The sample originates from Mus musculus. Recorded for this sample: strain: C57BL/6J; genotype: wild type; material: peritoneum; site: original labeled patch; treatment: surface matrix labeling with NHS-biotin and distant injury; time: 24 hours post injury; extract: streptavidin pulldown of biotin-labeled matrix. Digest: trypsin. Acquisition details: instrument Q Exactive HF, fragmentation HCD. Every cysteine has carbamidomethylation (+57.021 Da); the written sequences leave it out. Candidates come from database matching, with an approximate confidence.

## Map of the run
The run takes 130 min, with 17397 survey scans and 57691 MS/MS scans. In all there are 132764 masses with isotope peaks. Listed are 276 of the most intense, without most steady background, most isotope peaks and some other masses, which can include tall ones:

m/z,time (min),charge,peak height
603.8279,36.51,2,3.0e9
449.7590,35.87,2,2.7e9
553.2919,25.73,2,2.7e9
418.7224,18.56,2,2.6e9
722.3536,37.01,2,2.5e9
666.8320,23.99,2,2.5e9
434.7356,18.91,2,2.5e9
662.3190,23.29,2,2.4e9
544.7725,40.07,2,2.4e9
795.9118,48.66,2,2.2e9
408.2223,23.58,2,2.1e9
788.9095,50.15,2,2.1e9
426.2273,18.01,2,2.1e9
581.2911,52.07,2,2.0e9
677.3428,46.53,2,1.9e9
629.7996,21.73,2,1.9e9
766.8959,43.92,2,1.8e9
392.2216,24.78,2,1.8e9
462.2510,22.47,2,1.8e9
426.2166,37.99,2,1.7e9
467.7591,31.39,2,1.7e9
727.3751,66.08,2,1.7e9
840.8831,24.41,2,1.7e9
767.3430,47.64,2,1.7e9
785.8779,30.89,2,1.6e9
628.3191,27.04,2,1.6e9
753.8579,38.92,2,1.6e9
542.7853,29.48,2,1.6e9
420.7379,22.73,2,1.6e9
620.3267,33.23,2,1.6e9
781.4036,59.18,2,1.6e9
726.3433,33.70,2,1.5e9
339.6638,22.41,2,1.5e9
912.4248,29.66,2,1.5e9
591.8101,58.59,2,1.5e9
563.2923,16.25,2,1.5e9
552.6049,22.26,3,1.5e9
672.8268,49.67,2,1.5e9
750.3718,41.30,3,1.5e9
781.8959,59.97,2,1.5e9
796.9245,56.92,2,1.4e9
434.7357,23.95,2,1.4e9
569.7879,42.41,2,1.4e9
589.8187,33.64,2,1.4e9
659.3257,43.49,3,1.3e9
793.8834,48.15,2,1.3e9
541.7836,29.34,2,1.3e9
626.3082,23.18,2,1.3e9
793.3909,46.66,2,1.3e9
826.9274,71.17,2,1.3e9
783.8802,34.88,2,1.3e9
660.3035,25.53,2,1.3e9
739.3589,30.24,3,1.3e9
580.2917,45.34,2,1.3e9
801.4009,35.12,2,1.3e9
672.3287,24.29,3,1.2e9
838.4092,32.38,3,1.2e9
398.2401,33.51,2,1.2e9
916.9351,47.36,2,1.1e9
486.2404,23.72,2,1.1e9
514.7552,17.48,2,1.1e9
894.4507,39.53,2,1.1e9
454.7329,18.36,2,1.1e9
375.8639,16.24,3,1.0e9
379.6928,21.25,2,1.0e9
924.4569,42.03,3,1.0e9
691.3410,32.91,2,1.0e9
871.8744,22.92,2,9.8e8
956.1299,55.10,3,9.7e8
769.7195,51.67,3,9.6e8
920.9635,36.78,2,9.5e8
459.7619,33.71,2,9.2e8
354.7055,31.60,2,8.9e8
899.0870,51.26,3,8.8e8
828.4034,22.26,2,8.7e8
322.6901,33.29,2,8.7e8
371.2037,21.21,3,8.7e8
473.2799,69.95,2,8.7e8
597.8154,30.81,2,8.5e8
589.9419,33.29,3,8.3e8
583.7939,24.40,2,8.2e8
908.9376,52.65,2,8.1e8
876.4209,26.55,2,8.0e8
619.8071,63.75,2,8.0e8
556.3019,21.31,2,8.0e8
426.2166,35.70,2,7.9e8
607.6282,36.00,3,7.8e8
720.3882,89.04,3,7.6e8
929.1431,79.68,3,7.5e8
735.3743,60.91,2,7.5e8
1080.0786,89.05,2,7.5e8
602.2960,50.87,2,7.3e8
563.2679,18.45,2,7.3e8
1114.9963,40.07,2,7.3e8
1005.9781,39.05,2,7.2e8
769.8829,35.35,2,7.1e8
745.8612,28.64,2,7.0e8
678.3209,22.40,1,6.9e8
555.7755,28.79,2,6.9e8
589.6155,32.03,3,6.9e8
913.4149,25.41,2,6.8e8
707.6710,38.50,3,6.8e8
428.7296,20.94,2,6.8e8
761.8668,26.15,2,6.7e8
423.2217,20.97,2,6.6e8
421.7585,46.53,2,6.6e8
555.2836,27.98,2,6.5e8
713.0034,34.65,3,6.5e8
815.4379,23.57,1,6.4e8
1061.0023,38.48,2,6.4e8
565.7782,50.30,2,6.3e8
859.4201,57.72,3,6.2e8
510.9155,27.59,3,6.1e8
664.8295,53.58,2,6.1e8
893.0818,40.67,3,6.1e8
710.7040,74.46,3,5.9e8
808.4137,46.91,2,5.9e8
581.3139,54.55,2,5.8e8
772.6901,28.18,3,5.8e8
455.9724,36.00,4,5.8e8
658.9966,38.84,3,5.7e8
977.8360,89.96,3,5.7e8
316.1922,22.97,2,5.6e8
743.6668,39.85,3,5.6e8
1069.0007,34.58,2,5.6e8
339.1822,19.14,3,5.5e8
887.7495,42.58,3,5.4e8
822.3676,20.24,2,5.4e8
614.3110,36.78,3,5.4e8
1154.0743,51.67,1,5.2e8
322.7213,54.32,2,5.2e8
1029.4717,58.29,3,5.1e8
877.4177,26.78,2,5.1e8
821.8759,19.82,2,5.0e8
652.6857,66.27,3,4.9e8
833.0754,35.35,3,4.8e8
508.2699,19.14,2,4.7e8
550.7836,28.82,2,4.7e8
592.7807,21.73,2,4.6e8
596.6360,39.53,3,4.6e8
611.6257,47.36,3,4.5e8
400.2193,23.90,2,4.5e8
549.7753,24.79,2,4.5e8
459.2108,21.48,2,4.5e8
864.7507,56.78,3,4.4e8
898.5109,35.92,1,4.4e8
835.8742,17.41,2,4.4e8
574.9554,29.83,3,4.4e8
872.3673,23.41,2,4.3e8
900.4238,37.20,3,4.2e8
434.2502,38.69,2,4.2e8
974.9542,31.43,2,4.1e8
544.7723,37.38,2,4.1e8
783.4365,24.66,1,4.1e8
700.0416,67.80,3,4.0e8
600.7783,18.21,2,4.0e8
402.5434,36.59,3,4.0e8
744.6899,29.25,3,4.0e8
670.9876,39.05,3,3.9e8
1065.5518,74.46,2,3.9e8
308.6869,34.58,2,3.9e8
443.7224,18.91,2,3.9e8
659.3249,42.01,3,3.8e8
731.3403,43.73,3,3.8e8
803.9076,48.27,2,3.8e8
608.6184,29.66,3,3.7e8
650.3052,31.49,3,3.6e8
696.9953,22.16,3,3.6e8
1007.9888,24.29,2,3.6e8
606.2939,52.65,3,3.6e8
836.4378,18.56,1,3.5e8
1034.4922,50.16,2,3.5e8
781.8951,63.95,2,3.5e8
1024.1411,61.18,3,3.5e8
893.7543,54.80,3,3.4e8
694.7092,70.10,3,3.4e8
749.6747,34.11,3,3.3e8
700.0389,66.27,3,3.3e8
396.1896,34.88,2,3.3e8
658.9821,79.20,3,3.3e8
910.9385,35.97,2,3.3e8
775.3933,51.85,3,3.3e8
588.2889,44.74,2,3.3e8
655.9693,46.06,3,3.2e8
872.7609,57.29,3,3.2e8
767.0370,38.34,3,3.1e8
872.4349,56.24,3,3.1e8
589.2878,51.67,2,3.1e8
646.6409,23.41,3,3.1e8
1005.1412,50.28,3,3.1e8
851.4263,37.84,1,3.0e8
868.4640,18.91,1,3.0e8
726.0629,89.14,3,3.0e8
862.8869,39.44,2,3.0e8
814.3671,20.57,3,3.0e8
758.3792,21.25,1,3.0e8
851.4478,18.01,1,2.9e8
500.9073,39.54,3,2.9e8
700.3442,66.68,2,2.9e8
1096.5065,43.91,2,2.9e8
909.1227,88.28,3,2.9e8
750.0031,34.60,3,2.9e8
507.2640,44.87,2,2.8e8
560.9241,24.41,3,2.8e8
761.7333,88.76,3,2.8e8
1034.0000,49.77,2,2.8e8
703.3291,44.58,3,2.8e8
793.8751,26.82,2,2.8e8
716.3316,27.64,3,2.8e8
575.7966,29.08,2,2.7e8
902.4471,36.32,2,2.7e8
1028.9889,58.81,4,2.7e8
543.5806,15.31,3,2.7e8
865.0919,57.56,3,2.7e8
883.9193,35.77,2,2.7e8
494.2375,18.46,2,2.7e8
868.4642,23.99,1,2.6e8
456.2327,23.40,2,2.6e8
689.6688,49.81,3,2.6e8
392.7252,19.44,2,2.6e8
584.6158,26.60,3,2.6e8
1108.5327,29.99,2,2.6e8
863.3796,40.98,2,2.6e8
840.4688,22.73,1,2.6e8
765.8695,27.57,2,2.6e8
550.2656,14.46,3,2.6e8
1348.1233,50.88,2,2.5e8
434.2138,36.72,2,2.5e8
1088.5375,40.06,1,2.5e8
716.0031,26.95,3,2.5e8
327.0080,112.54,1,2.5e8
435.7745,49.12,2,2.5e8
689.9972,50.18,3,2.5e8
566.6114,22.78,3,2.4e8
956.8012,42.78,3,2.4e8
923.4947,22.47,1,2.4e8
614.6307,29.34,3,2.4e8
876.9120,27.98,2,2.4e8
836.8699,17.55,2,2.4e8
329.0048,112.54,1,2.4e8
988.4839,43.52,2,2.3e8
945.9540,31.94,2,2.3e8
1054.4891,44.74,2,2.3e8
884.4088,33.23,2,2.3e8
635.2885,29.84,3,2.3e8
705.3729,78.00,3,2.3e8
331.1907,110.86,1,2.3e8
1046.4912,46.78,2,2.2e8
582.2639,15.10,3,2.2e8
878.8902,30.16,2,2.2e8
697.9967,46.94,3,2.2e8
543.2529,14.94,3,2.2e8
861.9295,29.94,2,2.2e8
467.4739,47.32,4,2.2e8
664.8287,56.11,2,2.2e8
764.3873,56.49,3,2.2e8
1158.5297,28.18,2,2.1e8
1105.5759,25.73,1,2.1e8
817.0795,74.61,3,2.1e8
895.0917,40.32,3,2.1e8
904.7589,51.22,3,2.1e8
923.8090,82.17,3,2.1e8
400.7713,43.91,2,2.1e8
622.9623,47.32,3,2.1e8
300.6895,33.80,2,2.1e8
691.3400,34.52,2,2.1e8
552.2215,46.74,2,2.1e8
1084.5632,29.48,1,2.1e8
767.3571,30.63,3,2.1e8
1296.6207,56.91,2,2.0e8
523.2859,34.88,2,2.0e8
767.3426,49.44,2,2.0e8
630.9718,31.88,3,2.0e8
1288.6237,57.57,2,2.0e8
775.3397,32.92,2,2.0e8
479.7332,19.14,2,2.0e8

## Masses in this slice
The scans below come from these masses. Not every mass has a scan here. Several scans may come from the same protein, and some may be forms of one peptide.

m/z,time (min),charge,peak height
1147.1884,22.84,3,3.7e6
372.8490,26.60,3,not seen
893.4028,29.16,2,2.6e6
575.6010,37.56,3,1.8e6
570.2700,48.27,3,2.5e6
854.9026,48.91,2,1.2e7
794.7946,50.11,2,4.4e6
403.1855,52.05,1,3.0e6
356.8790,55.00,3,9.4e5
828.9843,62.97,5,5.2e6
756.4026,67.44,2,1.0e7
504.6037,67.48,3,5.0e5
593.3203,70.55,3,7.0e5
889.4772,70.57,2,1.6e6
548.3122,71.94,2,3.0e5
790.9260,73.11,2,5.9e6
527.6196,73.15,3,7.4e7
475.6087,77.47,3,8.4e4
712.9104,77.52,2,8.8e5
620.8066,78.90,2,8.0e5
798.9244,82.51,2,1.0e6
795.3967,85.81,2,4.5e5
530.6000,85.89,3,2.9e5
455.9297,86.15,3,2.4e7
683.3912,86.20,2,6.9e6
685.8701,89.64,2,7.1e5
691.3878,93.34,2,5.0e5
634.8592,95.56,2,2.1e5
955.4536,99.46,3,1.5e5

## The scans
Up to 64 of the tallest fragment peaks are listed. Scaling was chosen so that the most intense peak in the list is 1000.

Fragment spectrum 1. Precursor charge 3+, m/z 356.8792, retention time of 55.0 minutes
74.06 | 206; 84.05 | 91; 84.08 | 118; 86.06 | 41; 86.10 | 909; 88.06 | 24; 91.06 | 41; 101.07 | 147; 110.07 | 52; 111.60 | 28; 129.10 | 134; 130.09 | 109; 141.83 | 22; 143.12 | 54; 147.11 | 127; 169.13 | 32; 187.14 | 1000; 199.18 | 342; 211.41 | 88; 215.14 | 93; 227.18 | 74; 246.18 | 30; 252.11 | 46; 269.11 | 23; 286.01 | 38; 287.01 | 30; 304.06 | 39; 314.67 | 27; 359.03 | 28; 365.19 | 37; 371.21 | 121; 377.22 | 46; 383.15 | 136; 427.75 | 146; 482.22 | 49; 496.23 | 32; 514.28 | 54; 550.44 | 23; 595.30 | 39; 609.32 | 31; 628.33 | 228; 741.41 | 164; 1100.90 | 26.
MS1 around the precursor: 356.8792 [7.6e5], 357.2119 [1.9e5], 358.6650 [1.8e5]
Interpreted peaks: 147.11 [y1], 74.06 [y1(2+)], 246.18 [y2], 377.22 [y3], 514.28 [y4], 628.33 [y5], 314.67 [y5(2+)], 741.41 [y6], 371.21 [y6(2+)], 427.75 [y7(2+)], 215.14 [b2], 129.10 [y1-H2O], 130.09 [y1-NH3], 187.14 [a2], 199.18 [internal LL-CO], 227.18 [internal LL], 252.11 [internal NH], 269.11 [internal HM], 365.19 [internal LNH], 383.15 [internal NHM], 482.22 [internal NHMV], 496.23 [internal LNHM], 84.08 [immonium K-NH3], 86.10 [immonium L/I], 110.07 [immonium H]
Suggested sequence: TLLLNHMVK (confidence 99%)

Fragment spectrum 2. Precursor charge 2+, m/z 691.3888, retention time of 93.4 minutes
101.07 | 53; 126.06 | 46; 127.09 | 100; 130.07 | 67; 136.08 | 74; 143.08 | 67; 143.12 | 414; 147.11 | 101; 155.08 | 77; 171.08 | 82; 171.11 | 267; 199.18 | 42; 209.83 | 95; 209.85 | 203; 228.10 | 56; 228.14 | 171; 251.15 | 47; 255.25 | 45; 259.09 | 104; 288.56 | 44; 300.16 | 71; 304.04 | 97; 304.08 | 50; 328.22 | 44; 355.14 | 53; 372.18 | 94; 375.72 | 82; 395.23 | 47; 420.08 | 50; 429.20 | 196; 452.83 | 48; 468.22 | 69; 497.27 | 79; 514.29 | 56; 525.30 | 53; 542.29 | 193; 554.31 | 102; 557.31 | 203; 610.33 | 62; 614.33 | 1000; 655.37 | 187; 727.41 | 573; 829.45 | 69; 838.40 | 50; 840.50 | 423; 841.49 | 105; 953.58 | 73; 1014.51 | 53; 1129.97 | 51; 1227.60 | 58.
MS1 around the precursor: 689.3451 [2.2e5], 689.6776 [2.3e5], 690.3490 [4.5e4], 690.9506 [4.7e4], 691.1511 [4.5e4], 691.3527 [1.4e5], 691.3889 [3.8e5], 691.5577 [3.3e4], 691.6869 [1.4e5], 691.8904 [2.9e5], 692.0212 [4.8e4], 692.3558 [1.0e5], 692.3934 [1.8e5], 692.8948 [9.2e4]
Interpreted peaks: 147.11 [y1], 557.31 [y5], 614.33 [y6], 727.41 [y7], 840.50 [y8], 953.58 [y9], 171.11 [b2], 300.16 [b3], 429.20 [b4], 542.29 [b5], 655.37 [b6], 143.12 [a2], 514.29 [a5], 228.14 [internal IGG], 259.09 [internal EE], 372.18 [internal LEE]
Suggested sequence: GLEELLIGGSH[Oxidation]LK (confidence 65%) or other (confidence 35%)

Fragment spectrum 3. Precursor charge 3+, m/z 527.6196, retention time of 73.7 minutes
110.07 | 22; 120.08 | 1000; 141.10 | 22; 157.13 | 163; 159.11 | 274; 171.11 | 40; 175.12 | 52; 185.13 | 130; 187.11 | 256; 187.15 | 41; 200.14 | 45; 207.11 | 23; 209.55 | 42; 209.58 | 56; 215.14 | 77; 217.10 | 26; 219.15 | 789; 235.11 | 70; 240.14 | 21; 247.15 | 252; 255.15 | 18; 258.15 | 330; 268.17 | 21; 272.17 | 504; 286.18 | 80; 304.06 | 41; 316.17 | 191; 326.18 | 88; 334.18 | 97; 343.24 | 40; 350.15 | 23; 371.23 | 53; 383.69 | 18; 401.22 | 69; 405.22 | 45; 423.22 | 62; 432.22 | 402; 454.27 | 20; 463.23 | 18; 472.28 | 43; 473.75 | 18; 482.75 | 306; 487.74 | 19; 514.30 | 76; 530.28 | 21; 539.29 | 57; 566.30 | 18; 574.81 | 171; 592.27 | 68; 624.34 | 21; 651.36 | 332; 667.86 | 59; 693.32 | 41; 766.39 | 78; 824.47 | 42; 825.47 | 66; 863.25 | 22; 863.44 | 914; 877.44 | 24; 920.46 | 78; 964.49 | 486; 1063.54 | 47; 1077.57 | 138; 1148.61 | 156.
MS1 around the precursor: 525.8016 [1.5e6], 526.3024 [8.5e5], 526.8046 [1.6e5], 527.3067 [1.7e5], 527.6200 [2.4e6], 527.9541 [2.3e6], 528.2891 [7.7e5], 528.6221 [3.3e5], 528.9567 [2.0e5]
Interpreted peaks: 175.12 [y1], 272.17 [y2], 401.22 [y3], 514.30 [y4], 651.36 [y5], 326.18 [y5(2+)], 766.39 [y6], 383.69 [y6(2+)], 863.44 [y7], 432.22 [y7(2+)], 964.49 [y8], 482.75 [y8(2+)], 1077.57 [y9], 539.29 [y9(2+)], 1148.61 [y10], 574.81 [y10(2+)], 624.34 [y11(2+)], 667.86 [y12(2+)], 247.15 [b2], 334.18 [b3], 255.15 [y2-NH3], 423.22 [y7-H2O(2+)], 473.75 [y8-H2O(2+)], 530.28 [y9-H2O(2+)], 566.30 [y10-NH3(2+)], 316.17 [b3-H2O], 219.15 [a2], 157.13 [internal AI-CO], 159.11 [internal SV-CO], 171.11 [internal VA], 185.13 [internal AI], 187.11 [internal SV], 187.15 [internal IT-CO], 207.11 [internal FS-CO], 215.14 [internal IT], 217.10 [internal FS-H2O], 235.11 [internal FS], 240.14 [internal SVA-H2O], 258.15 [internal SVA], 268.17 [internal AIT-H2O], 286.18 [internal AIT], 350.15 [internal PDH], 371.23 [internal SVAI], 405.22 [internal FSVA], 463.23 [internal PDHL], 592.27 [internal PDHLE], 110.07 [immonium H], 120.08 [immonium F]
Suggested sequence: VFSVAITPDHLEPR (confidence 99%)

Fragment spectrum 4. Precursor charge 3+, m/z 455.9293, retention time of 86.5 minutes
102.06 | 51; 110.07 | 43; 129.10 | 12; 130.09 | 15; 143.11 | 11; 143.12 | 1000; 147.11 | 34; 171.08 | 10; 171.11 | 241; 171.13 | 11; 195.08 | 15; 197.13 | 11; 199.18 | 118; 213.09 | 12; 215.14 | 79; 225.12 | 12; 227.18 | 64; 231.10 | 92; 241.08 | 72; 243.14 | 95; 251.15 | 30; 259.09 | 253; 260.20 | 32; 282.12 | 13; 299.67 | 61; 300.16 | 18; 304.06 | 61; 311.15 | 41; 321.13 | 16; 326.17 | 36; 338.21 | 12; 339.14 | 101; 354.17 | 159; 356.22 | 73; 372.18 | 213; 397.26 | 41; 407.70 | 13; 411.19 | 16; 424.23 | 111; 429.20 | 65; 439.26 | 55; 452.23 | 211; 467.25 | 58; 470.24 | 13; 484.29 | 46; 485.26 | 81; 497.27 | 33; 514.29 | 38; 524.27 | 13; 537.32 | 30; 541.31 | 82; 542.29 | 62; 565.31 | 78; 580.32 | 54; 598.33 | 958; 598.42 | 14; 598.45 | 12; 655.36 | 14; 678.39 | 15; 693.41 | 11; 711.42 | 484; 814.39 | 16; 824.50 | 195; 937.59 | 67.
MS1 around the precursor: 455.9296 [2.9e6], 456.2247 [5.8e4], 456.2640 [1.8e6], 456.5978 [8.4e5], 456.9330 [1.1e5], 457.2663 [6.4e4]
Interpreted peaks: 147.11 [y1], 260.20 [y2], 397.26 [y3], 484.29 [y4], 541.31 [y5], 598.33 [y6], 299.67 [y6(2+)], 711.42 [y7], 356.22 [y7(2+)], 824.50 [y8], 937.59 [y9], 171.11 [b2], 300.16 [b3], 429.20 [b4], 542.29 [b5], 655.36 [b6], 129.10 [y1-H2O], 130.09 [y1-NH3], 580.32 [y6-H2O], 693.41 [y7-H2O], 411.19 [b4-H2O], 524.27 [b5-H2O], 143.12 [a2], 514.29 [a5], 199.18 [internal LL-CO], 215.14 [internal LE-CO], 225.12 [internal LE-H2O], 227.18 [internal LL], 231.10 [internal EE-CO], 241.08 [internal EE-H2O], 243.14 [internal LE], 251.15 [internal HL], 259.09 [internal EE], 282.12 [internal GSH], 339.14 [internal GGSH], 354.17 [internal LEE-H2O], 372.18 [internal LEE], 485.26 [internal LEEL], 102.06 [immonium E], 110.07 [immonium H]
Suggested sequence: GLEELLIGGSHLK (confidence 99%)

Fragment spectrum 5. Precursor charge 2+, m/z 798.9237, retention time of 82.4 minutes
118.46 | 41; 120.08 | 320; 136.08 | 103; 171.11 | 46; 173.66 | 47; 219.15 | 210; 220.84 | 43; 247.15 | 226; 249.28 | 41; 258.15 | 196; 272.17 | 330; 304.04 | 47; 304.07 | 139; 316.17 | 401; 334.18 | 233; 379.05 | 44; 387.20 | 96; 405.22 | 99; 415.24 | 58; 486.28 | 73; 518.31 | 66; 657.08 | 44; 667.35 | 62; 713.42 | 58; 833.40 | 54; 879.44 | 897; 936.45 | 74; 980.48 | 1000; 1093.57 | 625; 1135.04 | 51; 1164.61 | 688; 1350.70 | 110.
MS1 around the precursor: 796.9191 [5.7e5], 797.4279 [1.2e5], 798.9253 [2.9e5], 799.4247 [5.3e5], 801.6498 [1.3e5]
Interpreted peaks: 272.17 [y2], 879.44 [y7], 980.48 [y8], 1093.57 [y9], 1164.61 [y10], 1350.70 [y12], 247.15 [b2], 334.18 [b3], 316.17 [b3-H2O], 415.24 [b4-H2O], 486.28 [b5-H2O], 219.15 [a2], 171.11 [internal VA], 258.15 [internal SVA], 405.22 [internal FSVA], 120.08 [immonium F]
Suggested sequence: VFSVAITPDH[Oxidation]LEPR (confidence 45%) or VFSVAITP[Oxidation]DHLEPR (confidence 25%) or other (confidence 30%)
Localization is not certain.

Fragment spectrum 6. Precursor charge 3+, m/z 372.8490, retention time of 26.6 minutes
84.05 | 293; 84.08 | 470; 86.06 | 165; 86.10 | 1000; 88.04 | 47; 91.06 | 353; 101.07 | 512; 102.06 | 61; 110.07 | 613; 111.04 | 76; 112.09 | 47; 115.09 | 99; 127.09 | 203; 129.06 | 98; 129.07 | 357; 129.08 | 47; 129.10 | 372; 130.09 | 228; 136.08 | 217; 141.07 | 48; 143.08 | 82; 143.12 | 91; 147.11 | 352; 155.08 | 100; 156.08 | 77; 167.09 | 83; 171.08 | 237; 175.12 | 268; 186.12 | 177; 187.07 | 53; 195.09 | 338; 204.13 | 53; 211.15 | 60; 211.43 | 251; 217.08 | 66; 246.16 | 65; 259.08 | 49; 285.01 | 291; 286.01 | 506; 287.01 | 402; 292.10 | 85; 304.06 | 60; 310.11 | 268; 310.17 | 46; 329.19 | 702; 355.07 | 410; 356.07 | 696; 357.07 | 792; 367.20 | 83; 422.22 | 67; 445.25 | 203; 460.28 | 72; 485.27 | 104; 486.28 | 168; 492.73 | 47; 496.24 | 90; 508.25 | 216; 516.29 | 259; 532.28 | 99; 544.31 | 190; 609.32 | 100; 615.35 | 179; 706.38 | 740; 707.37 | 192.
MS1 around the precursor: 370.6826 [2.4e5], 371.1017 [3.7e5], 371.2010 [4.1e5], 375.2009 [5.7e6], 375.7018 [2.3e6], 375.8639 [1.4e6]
Interpreted peaks: 147.11 [y1], 310.17 [y2], 367.20 [y3], 496.24 [y4], 609.32 [y5], 706.38 [y6], 422.22 [y7(2+)], 508.25 [y9(2+)], 217.08 [b2], 129.10 [y1-H2O], 130.09 [y1-NH3], 310.11 [internal DGH], 84.05 [immonium E-H2O], 84.08 [immonium K-NH3], 86.10 [immonium L/I], 88.04 [immonium D], 102.06 [immonium E], 110.07 [immonium H], 136.08 [immonium Y]
Suggested sequence: TDGHPLEGYK (confidence 99%)

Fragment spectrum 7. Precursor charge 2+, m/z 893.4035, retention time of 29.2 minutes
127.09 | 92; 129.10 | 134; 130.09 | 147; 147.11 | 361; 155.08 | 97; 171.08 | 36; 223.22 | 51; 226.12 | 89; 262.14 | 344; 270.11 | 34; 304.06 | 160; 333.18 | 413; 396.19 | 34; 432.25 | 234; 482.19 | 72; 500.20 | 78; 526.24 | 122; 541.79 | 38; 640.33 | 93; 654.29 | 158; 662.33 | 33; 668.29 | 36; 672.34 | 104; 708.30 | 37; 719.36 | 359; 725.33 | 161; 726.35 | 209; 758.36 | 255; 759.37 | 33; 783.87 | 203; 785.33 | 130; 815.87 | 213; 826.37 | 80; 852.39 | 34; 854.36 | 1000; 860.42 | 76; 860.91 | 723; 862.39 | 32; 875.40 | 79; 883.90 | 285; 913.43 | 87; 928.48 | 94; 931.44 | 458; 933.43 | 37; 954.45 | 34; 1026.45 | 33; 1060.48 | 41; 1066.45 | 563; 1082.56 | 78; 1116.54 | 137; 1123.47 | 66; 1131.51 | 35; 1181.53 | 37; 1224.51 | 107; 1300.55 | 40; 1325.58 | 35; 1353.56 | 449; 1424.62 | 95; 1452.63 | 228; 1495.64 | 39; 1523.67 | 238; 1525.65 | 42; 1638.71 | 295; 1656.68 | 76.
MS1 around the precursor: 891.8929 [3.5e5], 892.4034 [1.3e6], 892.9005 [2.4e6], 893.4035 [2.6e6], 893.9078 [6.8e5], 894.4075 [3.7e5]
Interpreted peaks: 931.44 [y7], 708.30 [b5], 913.43 [y7-H2O], 1060.48 [y8-H2O], 526.24 [b8-NH3(2+)]
Suggested sequence: KTM[Dioxidation]EWFNVYEHNR (confidence 25%) or GYIVEMQEEGTTDWK (confidence 10%) or other (confidence 65%)
Another sequence also explains some of the peaks.

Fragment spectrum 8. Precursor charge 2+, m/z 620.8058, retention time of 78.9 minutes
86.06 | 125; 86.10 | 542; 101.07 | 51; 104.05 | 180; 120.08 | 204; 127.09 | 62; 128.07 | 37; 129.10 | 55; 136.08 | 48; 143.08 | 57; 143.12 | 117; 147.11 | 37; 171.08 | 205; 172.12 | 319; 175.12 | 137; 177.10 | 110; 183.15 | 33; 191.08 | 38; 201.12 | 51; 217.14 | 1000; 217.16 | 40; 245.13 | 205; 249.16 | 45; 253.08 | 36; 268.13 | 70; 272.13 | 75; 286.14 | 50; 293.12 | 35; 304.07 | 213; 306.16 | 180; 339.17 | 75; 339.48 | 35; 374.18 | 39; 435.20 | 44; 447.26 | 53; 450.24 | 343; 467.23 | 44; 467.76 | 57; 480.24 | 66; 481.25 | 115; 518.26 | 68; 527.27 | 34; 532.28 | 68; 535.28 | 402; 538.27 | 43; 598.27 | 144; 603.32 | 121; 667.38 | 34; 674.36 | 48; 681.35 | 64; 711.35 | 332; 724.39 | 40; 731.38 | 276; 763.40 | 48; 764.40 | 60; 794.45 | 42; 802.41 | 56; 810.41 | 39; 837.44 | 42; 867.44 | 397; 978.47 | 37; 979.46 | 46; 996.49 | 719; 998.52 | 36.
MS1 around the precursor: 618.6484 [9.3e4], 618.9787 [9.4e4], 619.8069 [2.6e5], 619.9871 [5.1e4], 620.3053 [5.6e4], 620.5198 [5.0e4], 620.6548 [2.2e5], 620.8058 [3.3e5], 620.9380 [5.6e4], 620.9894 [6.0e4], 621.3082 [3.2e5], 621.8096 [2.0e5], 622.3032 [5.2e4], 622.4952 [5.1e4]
Interpreted peaks: 175.12 [y1], 306.16 [y2], 435.20 [y3], 598.27 [y4], 711.35 [y5], 810.41 [y6], 867.44 [y7], 996.49 [y8], 245.13 [b2], 374.18 [b3], 978.47 [y8-H2O], 979.46 [y8-NH3], 217.14 [a2], 286.14 [internal EGV], 293.12 [internal YE], 86.10 [immonium L/I], 104.05 [immonium M], 136.08 [immonium Y]
Suggested sequence: MIEGVLYEMR (confidence 99%)

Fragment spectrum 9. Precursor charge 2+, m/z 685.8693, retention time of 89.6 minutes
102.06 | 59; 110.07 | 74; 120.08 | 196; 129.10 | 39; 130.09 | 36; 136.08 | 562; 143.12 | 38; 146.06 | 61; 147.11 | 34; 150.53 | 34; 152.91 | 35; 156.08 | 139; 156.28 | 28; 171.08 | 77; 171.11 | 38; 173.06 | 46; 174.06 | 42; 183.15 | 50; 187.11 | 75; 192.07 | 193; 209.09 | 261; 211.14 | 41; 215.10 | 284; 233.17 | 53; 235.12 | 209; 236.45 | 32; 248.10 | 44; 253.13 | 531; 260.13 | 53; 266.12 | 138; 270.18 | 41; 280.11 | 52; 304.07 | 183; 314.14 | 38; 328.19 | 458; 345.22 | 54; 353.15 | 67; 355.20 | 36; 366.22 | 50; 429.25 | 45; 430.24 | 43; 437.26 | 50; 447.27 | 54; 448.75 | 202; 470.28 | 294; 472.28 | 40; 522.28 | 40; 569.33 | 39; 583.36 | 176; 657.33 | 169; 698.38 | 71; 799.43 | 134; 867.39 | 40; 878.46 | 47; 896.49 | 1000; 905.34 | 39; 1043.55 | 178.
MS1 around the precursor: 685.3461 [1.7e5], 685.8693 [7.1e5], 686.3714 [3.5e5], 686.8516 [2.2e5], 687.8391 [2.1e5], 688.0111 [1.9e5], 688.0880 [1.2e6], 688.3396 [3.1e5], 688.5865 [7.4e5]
Interpreted peaks: 147.11 [y1], 470.28 [y4], 583.36 [y5], 698.38 [y6], 799.43 [y7], 896.49 [y8], 448.75 [y8(2+)], 1043.55 [y9], 522.28 [y9(2+)], 215.10 [b2], 328.19 [b3], 129.10 [y1-H2O], 130.09 [y1-NH3], 878.46 [y8-H2O], 187.11 [a2], 143.12 [internal IG-CO], 171.11 [internal IG], 314.14 [internal PTD], 110.07 [immonium H], 120.08 [immonium F]
Suggested sequence: VDLFPTDIGLH[Oxidation]K (confidence 70%) or other (confidence 30%)

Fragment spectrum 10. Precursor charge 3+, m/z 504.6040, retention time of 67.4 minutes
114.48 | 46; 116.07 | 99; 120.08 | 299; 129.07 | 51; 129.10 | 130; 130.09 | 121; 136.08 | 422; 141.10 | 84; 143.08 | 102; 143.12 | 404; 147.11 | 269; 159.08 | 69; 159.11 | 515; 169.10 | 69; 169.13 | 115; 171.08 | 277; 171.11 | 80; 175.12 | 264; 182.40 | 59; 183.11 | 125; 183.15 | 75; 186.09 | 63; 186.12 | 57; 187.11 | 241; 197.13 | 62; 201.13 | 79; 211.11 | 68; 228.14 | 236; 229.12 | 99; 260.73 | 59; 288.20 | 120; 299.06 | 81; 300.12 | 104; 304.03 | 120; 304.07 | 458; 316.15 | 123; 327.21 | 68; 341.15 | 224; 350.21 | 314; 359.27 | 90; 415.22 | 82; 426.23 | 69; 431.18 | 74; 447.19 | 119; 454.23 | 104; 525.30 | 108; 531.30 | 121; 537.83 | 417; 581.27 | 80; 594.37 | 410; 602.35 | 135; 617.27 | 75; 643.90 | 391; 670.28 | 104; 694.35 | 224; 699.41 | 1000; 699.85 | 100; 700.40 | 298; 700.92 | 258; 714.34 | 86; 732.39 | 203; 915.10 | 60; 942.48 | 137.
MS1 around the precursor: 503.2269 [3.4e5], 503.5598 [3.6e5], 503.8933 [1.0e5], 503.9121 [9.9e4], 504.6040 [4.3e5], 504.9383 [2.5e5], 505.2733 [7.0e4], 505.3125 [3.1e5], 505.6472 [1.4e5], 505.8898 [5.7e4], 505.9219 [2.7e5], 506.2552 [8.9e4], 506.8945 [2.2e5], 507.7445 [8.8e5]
Interpreted peaks: 147.11 [y1], 359.27 [y3], 602.35 [y6], 699.41 [y7], 350.21 [y7(2+)], 187.11 [b2], 316.15 [b3], 415.22 [b4], 617.27 [b6], 714.34 [b7], 129.10 [y1-H2O], 130.09 [y1-NH3], 169.10 [b2-H2O], 159.11 [a2], 300.12 [internal SDP], 341.15 [internal PAGD], 431.18 [internal EVSD], 454.23 [internal PAGDL]
Suggested sequence: SVEVSDPVPAGDLVK (confidence 99%)

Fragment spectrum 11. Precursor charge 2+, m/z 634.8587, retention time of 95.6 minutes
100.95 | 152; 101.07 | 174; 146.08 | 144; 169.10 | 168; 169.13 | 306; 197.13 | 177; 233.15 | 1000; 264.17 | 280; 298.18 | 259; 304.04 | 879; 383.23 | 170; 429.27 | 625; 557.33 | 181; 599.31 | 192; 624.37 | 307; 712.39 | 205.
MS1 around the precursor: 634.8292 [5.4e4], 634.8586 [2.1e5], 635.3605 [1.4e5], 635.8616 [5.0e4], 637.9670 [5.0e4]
Interpreted peaks: 233.15 [y2], 429.27 [y4], 557.33 [y5], 599.31 [b6], 712.39 [b7], 169.10 [internal PA], 169.13 [internal PV-CO], 197.13 [internal PV], 298.18 [internal PVT], 383.23 [internal PATL], 624.37 [internal PATLLQ], 101.07 [immonium Q]
Suggested sequence: SEPATLLQPVTI (confidence 90%)

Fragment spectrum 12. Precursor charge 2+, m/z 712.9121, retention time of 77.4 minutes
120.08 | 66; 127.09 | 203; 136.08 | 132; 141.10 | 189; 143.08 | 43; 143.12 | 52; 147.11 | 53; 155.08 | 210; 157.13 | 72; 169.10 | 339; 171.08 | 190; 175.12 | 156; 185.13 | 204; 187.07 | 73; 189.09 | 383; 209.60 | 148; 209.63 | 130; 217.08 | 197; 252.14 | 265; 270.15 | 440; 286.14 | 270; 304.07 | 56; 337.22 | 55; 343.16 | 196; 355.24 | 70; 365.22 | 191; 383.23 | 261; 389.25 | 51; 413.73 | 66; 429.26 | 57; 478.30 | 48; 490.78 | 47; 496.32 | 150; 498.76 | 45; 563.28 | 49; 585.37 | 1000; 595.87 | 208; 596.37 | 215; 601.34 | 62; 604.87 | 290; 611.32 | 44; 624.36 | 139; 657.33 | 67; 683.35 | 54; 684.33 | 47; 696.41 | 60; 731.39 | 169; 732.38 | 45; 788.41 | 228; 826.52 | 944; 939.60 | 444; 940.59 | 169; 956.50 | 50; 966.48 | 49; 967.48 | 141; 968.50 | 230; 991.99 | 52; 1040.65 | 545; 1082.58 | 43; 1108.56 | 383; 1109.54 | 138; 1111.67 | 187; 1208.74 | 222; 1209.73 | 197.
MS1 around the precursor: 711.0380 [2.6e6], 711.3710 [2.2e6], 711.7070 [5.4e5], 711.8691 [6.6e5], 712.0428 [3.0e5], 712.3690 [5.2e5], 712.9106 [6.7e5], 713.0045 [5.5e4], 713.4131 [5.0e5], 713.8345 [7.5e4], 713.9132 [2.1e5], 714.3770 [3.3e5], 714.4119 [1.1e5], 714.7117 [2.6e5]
Interpreted peaks: 175.12 [y1], 389.25 [y3], 585.37 [y5], 826.52 [y7], 939.60 [y8], 1040.65 [y9], 1208.74 [y11], 604.87 [y11(2+)], 217.08 [b2], 696.41 [y6-NH3], 595.87 [y11-H2O(2+)], 189.09 [a2], 286.14 [a3], 141.10 [internal PA-CO], 169.10 [internal PA], 252.14 [internal PAT-H2O], 270.15 [internal PAT], 355.24 [internal LLQ], 383.23 [internal PATL], 496.32 [internal PATLL], 596.37 [y11-H2O(2+)+i]
Suggested sequence: SEPATLLQPVTIR (confidence 99%)

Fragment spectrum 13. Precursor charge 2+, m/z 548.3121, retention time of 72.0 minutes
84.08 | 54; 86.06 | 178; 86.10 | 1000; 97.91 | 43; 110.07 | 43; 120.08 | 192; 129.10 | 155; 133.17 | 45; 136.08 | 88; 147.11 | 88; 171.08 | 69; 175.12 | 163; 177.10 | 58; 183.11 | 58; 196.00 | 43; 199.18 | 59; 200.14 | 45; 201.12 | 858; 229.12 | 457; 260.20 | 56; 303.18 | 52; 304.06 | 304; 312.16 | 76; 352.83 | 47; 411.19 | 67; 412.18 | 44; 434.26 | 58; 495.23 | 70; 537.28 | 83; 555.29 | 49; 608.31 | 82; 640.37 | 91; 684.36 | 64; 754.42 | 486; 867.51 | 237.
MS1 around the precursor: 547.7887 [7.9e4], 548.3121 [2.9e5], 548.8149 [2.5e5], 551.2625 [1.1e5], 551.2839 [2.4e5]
Interpreted peaks: 147.11 [y1], 260.20 [y2], 640.37 [y5], 754.42 [y6], 867.51 [y7], 434.26 [y7(2+)], 229.12 [b2], 129.10 [y1-H2O], 201.12 [a2], 495.23 [internal LNNH[Oxidation]], 84.08 [immonium K-NH3], 86.10 [immonium L/I], 110.07 [immonium H]
Suggested sequence: DLLNNH[Oxidation]ILK (confidence 70%) or other (confidence 30%)

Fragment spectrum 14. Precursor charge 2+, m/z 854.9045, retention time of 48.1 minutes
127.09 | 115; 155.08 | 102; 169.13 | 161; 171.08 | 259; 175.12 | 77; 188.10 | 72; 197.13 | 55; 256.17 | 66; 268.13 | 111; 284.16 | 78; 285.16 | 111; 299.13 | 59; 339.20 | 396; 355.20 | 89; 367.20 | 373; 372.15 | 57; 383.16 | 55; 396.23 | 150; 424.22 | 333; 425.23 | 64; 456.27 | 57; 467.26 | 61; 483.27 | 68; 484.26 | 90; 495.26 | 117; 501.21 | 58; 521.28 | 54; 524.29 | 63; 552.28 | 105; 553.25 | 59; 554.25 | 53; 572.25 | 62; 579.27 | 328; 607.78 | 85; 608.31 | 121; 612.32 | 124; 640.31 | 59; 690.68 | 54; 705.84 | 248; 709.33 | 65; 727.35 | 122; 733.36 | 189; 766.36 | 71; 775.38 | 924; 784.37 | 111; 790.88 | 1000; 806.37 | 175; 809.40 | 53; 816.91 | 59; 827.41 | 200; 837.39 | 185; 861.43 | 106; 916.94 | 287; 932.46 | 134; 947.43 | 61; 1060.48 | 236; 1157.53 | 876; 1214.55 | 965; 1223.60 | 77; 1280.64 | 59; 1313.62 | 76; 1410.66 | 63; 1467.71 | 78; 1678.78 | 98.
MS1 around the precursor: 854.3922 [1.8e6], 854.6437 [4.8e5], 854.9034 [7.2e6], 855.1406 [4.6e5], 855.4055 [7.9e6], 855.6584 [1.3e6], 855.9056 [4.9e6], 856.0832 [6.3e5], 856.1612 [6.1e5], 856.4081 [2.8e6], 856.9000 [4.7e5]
Interpreted peaks: 175.12 [y1], 775.38 [y7], 947.43 [y9], 1060.48 [y10], 1157.53 [y11], 579.27 [y11(2+)], 1214.55 [y12], 607.78 [y12(2+)], 1313.62 [y13], 1410.66 [y14], 705.84 [y14(2+)], 1467.71 [y15], 790.88 [y16(2+)], 299.13 [b4], 495.26 [b6], 552.28 [b7], 467.26 [a6], 127.09 [internal GP-CO], 155.08 [internal GP], 169.13 [internal PV-CO], 171.08 [internal P[Oxidation]G], 197.13 [internal PV], 268.13 [internal P[Oxidation]GP], 284.16 [internal P[Oxidation]GL], 367.20 [internal P[Oxidation]GPV], 383.16 [internal PP[Oxidation]GD], 424.22 [internal P[Oxidation]GPVG], 521.28 [internal P[Oxidation]GPVGP]
Suggested sequence: GAP[Oxidation]GPVGPP[Oxidation]GDP[Oxidation]GLMGER (confidence 65%) or GAP[Oxidation]GPVGPP[Oxidation]GDPGLM[Oxidation]GER (confidence 10%) or other (confidence 25%)
Localization is not certain.

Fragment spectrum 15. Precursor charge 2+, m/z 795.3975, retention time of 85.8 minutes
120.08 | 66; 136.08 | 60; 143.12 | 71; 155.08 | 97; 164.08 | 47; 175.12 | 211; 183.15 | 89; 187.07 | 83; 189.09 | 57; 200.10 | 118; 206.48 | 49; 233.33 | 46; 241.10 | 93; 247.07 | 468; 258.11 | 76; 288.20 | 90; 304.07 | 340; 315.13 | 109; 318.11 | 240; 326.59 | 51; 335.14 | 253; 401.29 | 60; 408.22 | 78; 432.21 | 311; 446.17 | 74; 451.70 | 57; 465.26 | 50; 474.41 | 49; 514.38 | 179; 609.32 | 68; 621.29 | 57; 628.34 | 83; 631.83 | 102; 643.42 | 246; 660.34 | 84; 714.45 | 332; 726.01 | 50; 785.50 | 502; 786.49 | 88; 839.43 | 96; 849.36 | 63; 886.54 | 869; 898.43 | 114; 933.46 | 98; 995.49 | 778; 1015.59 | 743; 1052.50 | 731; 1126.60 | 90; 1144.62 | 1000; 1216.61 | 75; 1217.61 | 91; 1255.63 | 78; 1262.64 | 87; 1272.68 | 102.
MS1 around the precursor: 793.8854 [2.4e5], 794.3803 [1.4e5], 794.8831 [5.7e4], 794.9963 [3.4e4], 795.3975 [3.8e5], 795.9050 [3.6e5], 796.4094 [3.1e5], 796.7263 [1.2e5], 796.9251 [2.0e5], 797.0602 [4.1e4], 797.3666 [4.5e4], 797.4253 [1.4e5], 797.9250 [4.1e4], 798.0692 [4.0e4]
Interpreted peaks: 175.12 [y1], 288.20 [y2], 401.29 [y3], 514.38 [y4], 643.42 [y5], 714.45 [y6], 785.50 [y7], 886.54 [y8], 1015.59 [y9], 1144.62 [y10], 1272.68 [y11], 247.07 [b2], 318.11 [b3], 446.17 [b4], 1126.60 [y10-H2O], 1255.63 [y11-NH3], 628.34 [y11-NH3(2+)], 187.07 [internal DA], 200.10 [internal AQ], 258.11 [internal QE], 315.13 [internal DAQ]
Suggested sequence: MDAQEETAAEILLR (confidence 99%)

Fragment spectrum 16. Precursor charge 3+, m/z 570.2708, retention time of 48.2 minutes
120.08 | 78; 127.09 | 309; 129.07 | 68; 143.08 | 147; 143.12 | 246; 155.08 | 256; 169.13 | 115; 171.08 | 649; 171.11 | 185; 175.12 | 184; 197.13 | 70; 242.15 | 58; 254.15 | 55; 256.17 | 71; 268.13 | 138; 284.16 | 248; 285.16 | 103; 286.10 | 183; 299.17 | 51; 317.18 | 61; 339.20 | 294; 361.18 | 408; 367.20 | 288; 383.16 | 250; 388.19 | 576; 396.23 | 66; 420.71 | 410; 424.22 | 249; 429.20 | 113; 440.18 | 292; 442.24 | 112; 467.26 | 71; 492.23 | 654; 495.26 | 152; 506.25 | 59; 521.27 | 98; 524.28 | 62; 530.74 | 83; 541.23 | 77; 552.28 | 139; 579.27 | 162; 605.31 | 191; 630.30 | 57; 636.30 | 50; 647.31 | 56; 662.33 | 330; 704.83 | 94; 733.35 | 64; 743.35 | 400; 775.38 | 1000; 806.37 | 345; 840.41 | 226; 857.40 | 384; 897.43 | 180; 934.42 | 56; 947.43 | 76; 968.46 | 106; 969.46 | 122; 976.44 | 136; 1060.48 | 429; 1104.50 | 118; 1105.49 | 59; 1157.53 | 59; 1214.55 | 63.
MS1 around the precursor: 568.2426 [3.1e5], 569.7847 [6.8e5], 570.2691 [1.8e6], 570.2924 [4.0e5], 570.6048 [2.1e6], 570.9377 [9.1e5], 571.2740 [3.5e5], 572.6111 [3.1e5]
Interpreted peaks: 175.12 [y1], 361.18 [y3], 492.23 [y4], 605.31 [y5], 662.33 [y6], 775.38 [y7], 388.19 [y7(2+)], 947.43 [y9], 1060.48 [y10], 530.74 [y10(2+)], 1157.53 [y11], 579.27 [y11(2+)], 1214.55 [y12], 129.07 [b2], 495.26 [b6], 552.28 [b7], 934.42 [b11], 1104.50 [b13], 467.26 [a6], 524.28 [a7], 254.15 [internal GPV], 268.13 [internal P[Oxidation]GP], 284.16 [internal P[Oxidation]GL], 286.10 [internal P[Oxidation]GD], 367.20 [internal P[Oxidation]GPV], 383.16 [internal PP[Oxidation]GD], 424.22 [internal P[Oxidation]GPVG], 521.27 [internal P[Oxidation]GPVGP]
Suggested sequence: GAP[Oxidation]GPVGPP[Oxidation]GDP[Oxidation]GLMGER (confidence 65%) or other (confidence 35%)

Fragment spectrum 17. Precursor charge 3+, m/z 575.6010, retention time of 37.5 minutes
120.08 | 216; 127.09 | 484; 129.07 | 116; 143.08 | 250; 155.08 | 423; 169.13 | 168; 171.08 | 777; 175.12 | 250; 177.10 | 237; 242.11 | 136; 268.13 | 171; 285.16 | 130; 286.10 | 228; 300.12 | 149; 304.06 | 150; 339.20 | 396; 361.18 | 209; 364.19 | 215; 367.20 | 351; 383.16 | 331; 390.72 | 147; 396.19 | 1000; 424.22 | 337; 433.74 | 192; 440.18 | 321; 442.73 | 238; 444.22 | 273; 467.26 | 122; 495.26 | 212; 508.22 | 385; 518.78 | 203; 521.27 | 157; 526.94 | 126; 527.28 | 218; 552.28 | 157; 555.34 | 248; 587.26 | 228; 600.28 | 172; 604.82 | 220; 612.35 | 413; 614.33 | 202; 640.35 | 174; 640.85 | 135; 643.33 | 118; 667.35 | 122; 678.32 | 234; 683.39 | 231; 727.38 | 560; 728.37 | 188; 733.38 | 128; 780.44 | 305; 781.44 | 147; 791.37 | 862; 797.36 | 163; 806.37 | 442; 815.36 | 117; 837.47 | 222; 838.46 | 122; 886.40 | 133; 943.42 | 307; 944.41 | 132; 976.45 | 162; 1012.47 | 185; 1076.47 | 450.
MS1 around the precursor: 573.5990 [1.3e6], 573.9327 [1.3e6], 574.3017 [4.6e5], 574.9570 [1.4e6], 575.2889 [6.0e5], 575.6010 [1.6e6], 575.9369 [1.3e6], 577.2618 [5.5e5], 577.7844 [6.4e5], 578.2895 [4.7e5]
Interpreted peaks: 175.12 [y1], 361.18 [y3], 508.22 [y4], 678.32 [y6], 791.37 [y7], 1076.47 [y10], 587.26 [y11(2+)], 129.07 [b2], 242.11 [b3], 396.19 [b5], 495.26 [b6], 552.28 [b7], 444.22 [y4-CH4SO], 614.33 [y6-CH4SO], 727.38 [y7-CH4SO], 1012.47 [y10-CH4SO], 467.26 [a6], 268.13 [internal P[Oxidation]GP], 286.10 [internal P[Oxidation]GD], 367.20 [internal P[Oxidation]GPV], 383.16 [internal PP[Oxidation]GD], 424.22 [internal P[Oxidation]GPVG], 521.27 [internal P[Oxidation]GPVGP]
Suggested sequence: GAP[Oxidation]GPVGPP[Oxidation]GDP[Oxidation]GLM[Oxidation]GER (confidence 55%) or other (confidence 45%)

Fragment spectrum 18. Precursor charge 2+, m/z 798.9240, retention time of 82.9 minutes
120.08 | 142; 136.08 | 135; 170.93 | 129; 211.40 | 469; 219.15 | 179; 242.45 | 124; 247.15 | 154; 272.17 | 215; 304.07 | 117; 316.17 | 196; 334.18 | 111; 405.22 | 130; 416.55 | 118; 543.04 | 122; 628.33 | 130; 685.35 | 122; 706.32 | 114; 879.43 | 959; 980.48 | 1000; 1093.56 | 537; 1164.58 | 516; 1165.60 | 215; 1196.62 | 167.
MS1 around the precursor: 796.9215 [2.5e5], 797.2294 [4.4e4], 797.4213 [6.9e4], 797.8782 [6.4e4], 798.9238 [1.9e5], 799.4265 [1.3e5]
Against scan 3, the neutral mass is about 16.00 Da heavier. Shared peaks include scan 3's b2, b3 and y2. Moved by the same mass: that scan's y7 to 879.43, y8 to 980.48, y9 to 1093.56.
Interpreted peaks: 272.17 [y2], 879.43 [y7], 980.48 [y8], 1093.56 [y9], 1164.58 [y10], 247.15 [b2], 334.18 [b3], 1196.62 [b11], 316.17 [b3-H2O], 219.15 [a2], 120.08 [immonium F]
Suggested sequence: VFSVAITP[Oxidation]DHLEPR (confidence 55%) or VFSVAITPDH[Oxidation]LEPR (confidence 15%) or other (confidence 30%)
Localization is not certain.

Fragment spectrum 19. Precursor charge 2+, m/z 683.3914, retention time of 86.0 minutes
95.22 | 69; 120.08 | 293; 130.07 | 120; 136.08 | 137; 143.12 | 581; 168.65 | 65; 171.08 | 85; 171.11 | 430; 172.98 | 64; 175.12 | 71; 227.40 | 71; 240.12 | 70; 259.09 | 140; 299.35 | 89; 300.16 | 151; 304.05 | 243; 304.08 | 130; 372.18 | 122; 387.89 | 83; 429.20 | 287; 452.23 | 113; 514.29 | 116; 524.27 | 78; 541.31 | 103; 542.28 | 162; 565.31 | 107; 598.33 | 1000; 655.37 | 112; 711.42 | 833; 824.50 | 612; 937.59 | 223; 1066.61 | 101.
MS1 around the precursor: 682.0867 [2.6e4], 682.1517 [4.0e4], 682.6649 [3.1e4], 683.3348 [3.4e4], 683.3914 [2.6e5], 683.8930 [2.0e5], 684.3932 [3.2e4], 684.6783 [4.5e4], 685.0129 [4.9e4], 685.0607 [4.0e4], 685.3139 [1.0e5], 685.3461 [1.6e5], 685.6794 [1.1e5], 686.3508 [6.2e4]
Same neutral mass as scan 4, at another charge and at about the same time. Shared peaks include scan 4's b4, b5, b6, y5, y6, y7, y8 and y9.
Interpreted peaks: 541.31 [y5], 598.33 [y6], 711.42 [y7], 824.50 [y8], 937.59 [y9], 171.11 [b2], 300.16 [b3], 429.20 [b4], 542.28 [b5], 655.37 [b6], 524.27 [b5-H2O], 143.12 [a2], 514.29 [a5], 259.09 [internal EE], 372.18 [internal LEE]
Suggested sequence: GLEELLIGGSHLK (confidence 99%)

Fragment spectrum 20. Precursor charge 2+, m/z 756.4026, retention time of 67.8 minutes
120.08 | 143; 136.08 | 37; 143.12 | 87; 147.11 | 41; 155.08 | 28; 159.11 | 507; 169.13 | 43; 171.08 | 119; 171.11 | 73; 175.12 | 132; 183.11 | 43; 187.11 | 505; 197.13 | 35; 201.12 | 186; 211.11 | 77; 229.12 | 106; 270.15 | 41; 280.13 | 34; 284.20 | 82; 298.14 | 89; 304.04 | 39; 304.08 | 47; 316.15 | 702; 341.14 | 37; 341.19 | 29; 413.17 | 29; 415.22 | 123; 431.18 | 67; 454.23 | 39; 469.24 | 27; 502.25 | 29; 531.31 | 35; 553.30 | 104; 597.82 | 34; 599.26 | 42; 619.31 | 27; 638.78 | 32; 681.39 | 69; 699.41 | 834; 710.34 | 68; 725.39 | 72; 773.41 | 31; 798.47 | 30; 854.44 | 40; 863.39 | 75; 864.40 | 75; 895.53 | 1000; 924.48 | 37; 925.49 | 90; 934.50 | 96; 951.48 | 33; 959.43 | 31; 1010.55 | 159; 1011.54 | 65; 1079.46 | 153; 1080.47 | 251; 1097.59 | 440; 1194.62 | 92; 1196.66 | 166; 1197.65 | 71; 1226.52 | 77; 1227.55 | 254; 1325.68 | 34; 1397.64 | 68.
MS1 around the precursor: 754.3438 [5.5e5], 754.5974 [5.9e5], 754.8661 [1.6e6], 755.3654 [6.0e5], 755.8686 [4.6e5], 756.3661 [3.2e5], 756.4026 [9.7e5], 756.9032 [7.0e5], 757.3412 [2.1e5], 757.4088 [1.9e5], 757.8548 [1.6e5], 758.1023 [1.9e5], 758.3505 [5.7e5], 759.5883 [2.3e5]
The same neutral mass as scan 10, in a different charge state and at about the same time. Shared peaks include scan 10's b2, b3, b4, y1 and y7.
Interpreted peaks: 147.11 [y1], 531.31 [y5], 699.41 [y7], 798.47 [y8], 895.53 [y9], 1010.55 [y10], 1097.59 [y11], 1196.66 [y12], 187.11 [b2], 316.15 [b3], 415.22 [b4], 502.25 [b5], 298.14 [b3-H2O], 599.26 [b6-H2O], 159.11 [a2], 169.13 [internal PV-CO], 197.13 [internal PV], 201.12 [internal VE-CO], 211.11 [internal VE-H2O], 229.12 [internal VE], 341.14 [internal PAGD], 431.18 [internal EVSD], 454.23 [internal PAGDL], 553.30 [internal PAGDLV]
Suggested sequence: SVEVSDPVPAGDLVK (confidence 99%)

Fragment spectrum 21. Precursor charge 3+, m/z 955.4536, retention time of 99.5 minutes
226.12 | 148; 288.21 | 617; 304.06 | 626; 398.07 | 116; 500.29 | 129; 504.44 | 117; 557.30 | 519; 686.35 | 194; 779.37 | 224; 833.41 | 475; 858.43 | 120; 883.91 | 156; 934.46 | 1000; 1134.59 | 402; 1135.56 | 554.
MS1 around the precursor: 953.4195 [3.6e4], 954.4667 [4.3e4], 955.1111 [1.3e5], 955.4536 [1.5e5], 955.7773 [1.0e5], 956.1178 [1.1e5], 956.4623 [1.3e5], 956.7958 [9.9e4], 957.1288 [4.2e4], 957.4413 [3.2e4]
Interpreted peaks: 288.21 [y2], 500.29 [y4], 557.30 [y5], 686.35 [y6], 833.41 [y7], 934.46 [y8], 1134.59 [y10]
Suggested sequence: TLTYFNYDYTGDFQTVTFEGPDIR isolated at M+1 (confidence 85%) or TLTYFN[Deamidated]YDYTGDFQTVTFEGPDIR (confidence 5%)
Deamidation and a 13C precursor both add about 1 Da.

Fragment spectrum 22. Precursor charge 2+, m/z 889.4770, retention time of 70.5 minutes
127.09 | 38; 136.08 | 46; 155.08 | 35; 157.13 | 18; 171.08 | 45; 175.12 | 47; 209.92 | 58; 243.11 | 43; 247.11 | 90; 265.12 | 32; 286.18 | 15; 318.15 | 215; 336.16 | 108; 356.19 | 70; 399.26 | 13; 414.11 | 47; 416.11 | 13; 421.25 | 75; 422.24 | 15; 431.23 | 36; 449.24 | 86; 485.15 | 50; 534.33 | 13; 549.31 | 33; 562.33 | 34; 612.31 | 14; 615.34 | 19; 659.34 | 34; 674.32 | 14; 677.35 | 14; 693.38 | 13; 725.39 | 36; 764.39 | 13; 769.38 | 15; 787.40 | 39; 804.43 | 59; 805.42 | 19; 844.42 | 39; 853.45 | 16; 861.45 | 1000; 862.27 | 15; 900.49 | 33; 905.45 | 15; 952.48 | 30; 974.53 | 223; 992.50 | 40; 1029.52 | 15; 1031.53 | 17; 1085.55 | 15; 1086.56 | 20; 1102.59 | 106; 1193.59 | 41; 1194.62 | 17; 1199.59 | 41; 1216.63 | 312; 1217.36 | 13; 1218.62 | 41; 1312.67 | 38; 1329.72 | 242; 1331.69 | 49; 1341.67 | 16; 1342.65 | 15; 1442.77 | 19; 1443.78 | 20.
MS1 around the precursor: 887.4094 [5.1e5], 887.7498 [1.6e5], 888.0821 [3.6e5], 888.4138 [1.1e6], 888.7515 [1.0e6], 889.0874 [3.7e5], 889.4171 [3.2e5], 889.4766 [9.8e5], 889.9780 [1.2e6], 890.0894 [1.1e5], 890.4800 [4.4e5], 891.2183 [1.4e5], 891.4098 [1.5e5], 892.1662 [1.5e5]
Interpreted peaks: 175.12 [y1], 549.31 [y5], 677.35 [y6], 764.39 [y7], 861.45 [y8], 431.23 [y8(2+)], 974.53 [y9], 1102.59 [y10], 1216.63 [y11], 1329.72 [y12], 265.12 [b2], 336.16 [b3], 449.24 [b4], 562.33 [b5], 804.43 [b7], 844.42 [y8-NH3], 1085.55 [y10-NH3], 247.11 [b2-H2O], 318.15 [b3-H2O], 659.34 [b6-NH3], 787.40 [b7-NH3], 900.49 [b8-NH3], 421.25 [a4], 534.33 [a5], 243.11 [internal NQ], 286.18 [internal TAI], 356.19 [internal LNQ], 136.08 [immonium Y], 1086.56 [y10-NH3+i]
Suggested sequence: YTAILNQIPSQSSSIR (confidence 99%)

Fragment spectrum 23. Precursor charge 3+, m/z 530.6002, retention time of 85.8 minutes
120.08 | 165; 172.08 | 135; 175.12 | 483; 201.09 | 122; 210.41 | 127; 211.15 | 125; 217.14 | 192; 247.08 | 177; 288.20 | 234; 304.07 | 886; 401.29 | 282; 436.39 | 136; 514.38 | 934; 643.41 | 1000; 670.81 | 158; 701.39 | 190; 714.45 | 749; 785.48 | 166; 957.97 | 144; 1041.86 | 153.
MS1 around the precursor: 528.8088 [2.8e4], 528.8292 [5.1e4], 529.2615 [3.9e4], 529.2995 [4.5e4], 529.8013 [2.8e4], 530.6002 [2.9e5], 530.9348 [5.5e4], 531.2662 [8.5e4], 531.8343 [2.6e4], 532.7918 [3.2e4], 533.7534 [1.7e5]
The same neutral mass as scan 15, at another charge and at about the same time. Recurring here: that scan's b2, y1, y2, y3, y4, y5, y6 and y7.
Interpreted peaks: 175.12 [y1], 288.20 [y2], 401.29 [y3], 514.38 [y4], 643.41 [y5], 714.45 [y6], 785.48 [y7], 247.08 [b2], 201.09 [internal AE]
Suggested sequence: MDAQEETAAEILLR (confidence 99%)

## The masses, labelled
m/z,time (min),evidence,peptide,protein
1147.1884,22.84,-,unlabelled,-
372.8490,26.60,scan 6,TDGHPLEGYK,Col6a1
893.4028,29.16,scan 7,KTM[Dioxidation]EWFNVYEHNR (only a guess),"Mybpc2, if the peptide is right"
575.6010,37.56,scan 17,GAP[Oxidation]GPVGPP[Oxidation]GDP[Oxidation]GLM[Oxidation]GER (uncertain),"Col6a1, if the peptide is right"
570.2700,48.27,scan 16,GAP[Oxidation]GPVGPP[Oxidation]GDP[Oxidation]GLMGER (uncertain),"Col6a1, if the peptide is right"
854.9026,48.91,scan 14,GAP[Oxidation]GPVGPP[Oxidation]GDP[Oxidation]GLMGER (uncertain),"Col6a1, if the peptide is right"
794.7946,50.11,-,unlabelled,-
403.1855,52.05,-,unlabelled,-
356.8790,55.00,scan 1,TLLLNHMVK,Tgfbi
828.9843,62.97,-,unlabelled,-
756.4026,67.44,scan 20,SVEVSDPVPAGDLVK,Tgm2
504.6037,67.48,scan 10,SVEVSDPVPAGDLVK,Tgm2
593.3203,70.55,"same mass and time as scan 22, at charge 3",YTAILNQIPSQSSSIR,Col14a1
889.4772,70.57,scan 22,YTAILNQIPSQSSSIR,Col14a1
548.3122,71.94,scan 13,DLLNNH[Oxidation]ILK (uncertain),"Tgfbi, if the peptide is right"
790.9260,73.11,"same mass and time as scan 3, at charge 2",VFSVAITPDHLEPR,Col6a1
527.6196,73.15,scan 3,VFSVAITPDHLEPR,Col6a1
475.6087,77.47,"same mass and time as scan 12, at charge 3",SEPATLLQPVTIR,Mybpc2
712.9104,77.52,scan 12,SEPATLLQPVTIR,Mybpc2
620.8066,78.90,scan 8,MIEGVLYEMR,Mybpc2
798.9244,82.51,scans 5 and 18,VFSVAITP[Oxidation]DHLEPR (uncertain),"Col6a1, if the peptide is right"
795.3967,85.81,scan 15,MDAQEETAAEILLR,Emilin1
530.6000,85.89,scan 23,MDAQEETAAEILLR,Emilin1
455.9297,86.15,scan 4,GLEELLIGGSHLK,Col6a1
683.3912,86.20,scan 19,GLEELLIGGSHLK,Col6a1
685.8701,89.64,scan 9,VDLFPTDIGLH[Oxidation]K (uncertain),"Tgm2, if the peptide is right"
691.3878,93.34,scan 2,GLEELLIGGSH[Oxidation]LK (uncertain),"Col6a1, if the peptide is right"
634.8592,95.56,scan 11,SEPATLLQPVTI,Mybpc2
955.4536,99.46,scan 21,TLTYFNYDYTGDFQTVTFEGPDIR isolated at M+1,Col14a1

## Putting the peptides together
- Scans 3, 4, 6 and 19: 3 peptides of Collagen alpha-1(VI) chain (Col6a1, Q04857). These scans cover residues 135-147, 156-165 and 185-198 of its 1025 residues. Scans 2, 5, 14, 16, 17 and 18 may belong here too.
- Scans 8, 11 and 12: 3 peptides of Myosin-binding protein C, fast-type (Mybpc2, Q5XKE0). These scans cover residues 698-707 and 815-827 of its 1136 residues. Scan 7 may belong here too.
- Scans 21 and 22: 2 peptides of Collagen alpha-1(XIV) chain (Col14a1, Q80X19). These scans cover residues 1328-1351 and 1636-1651 of its 1797 residues.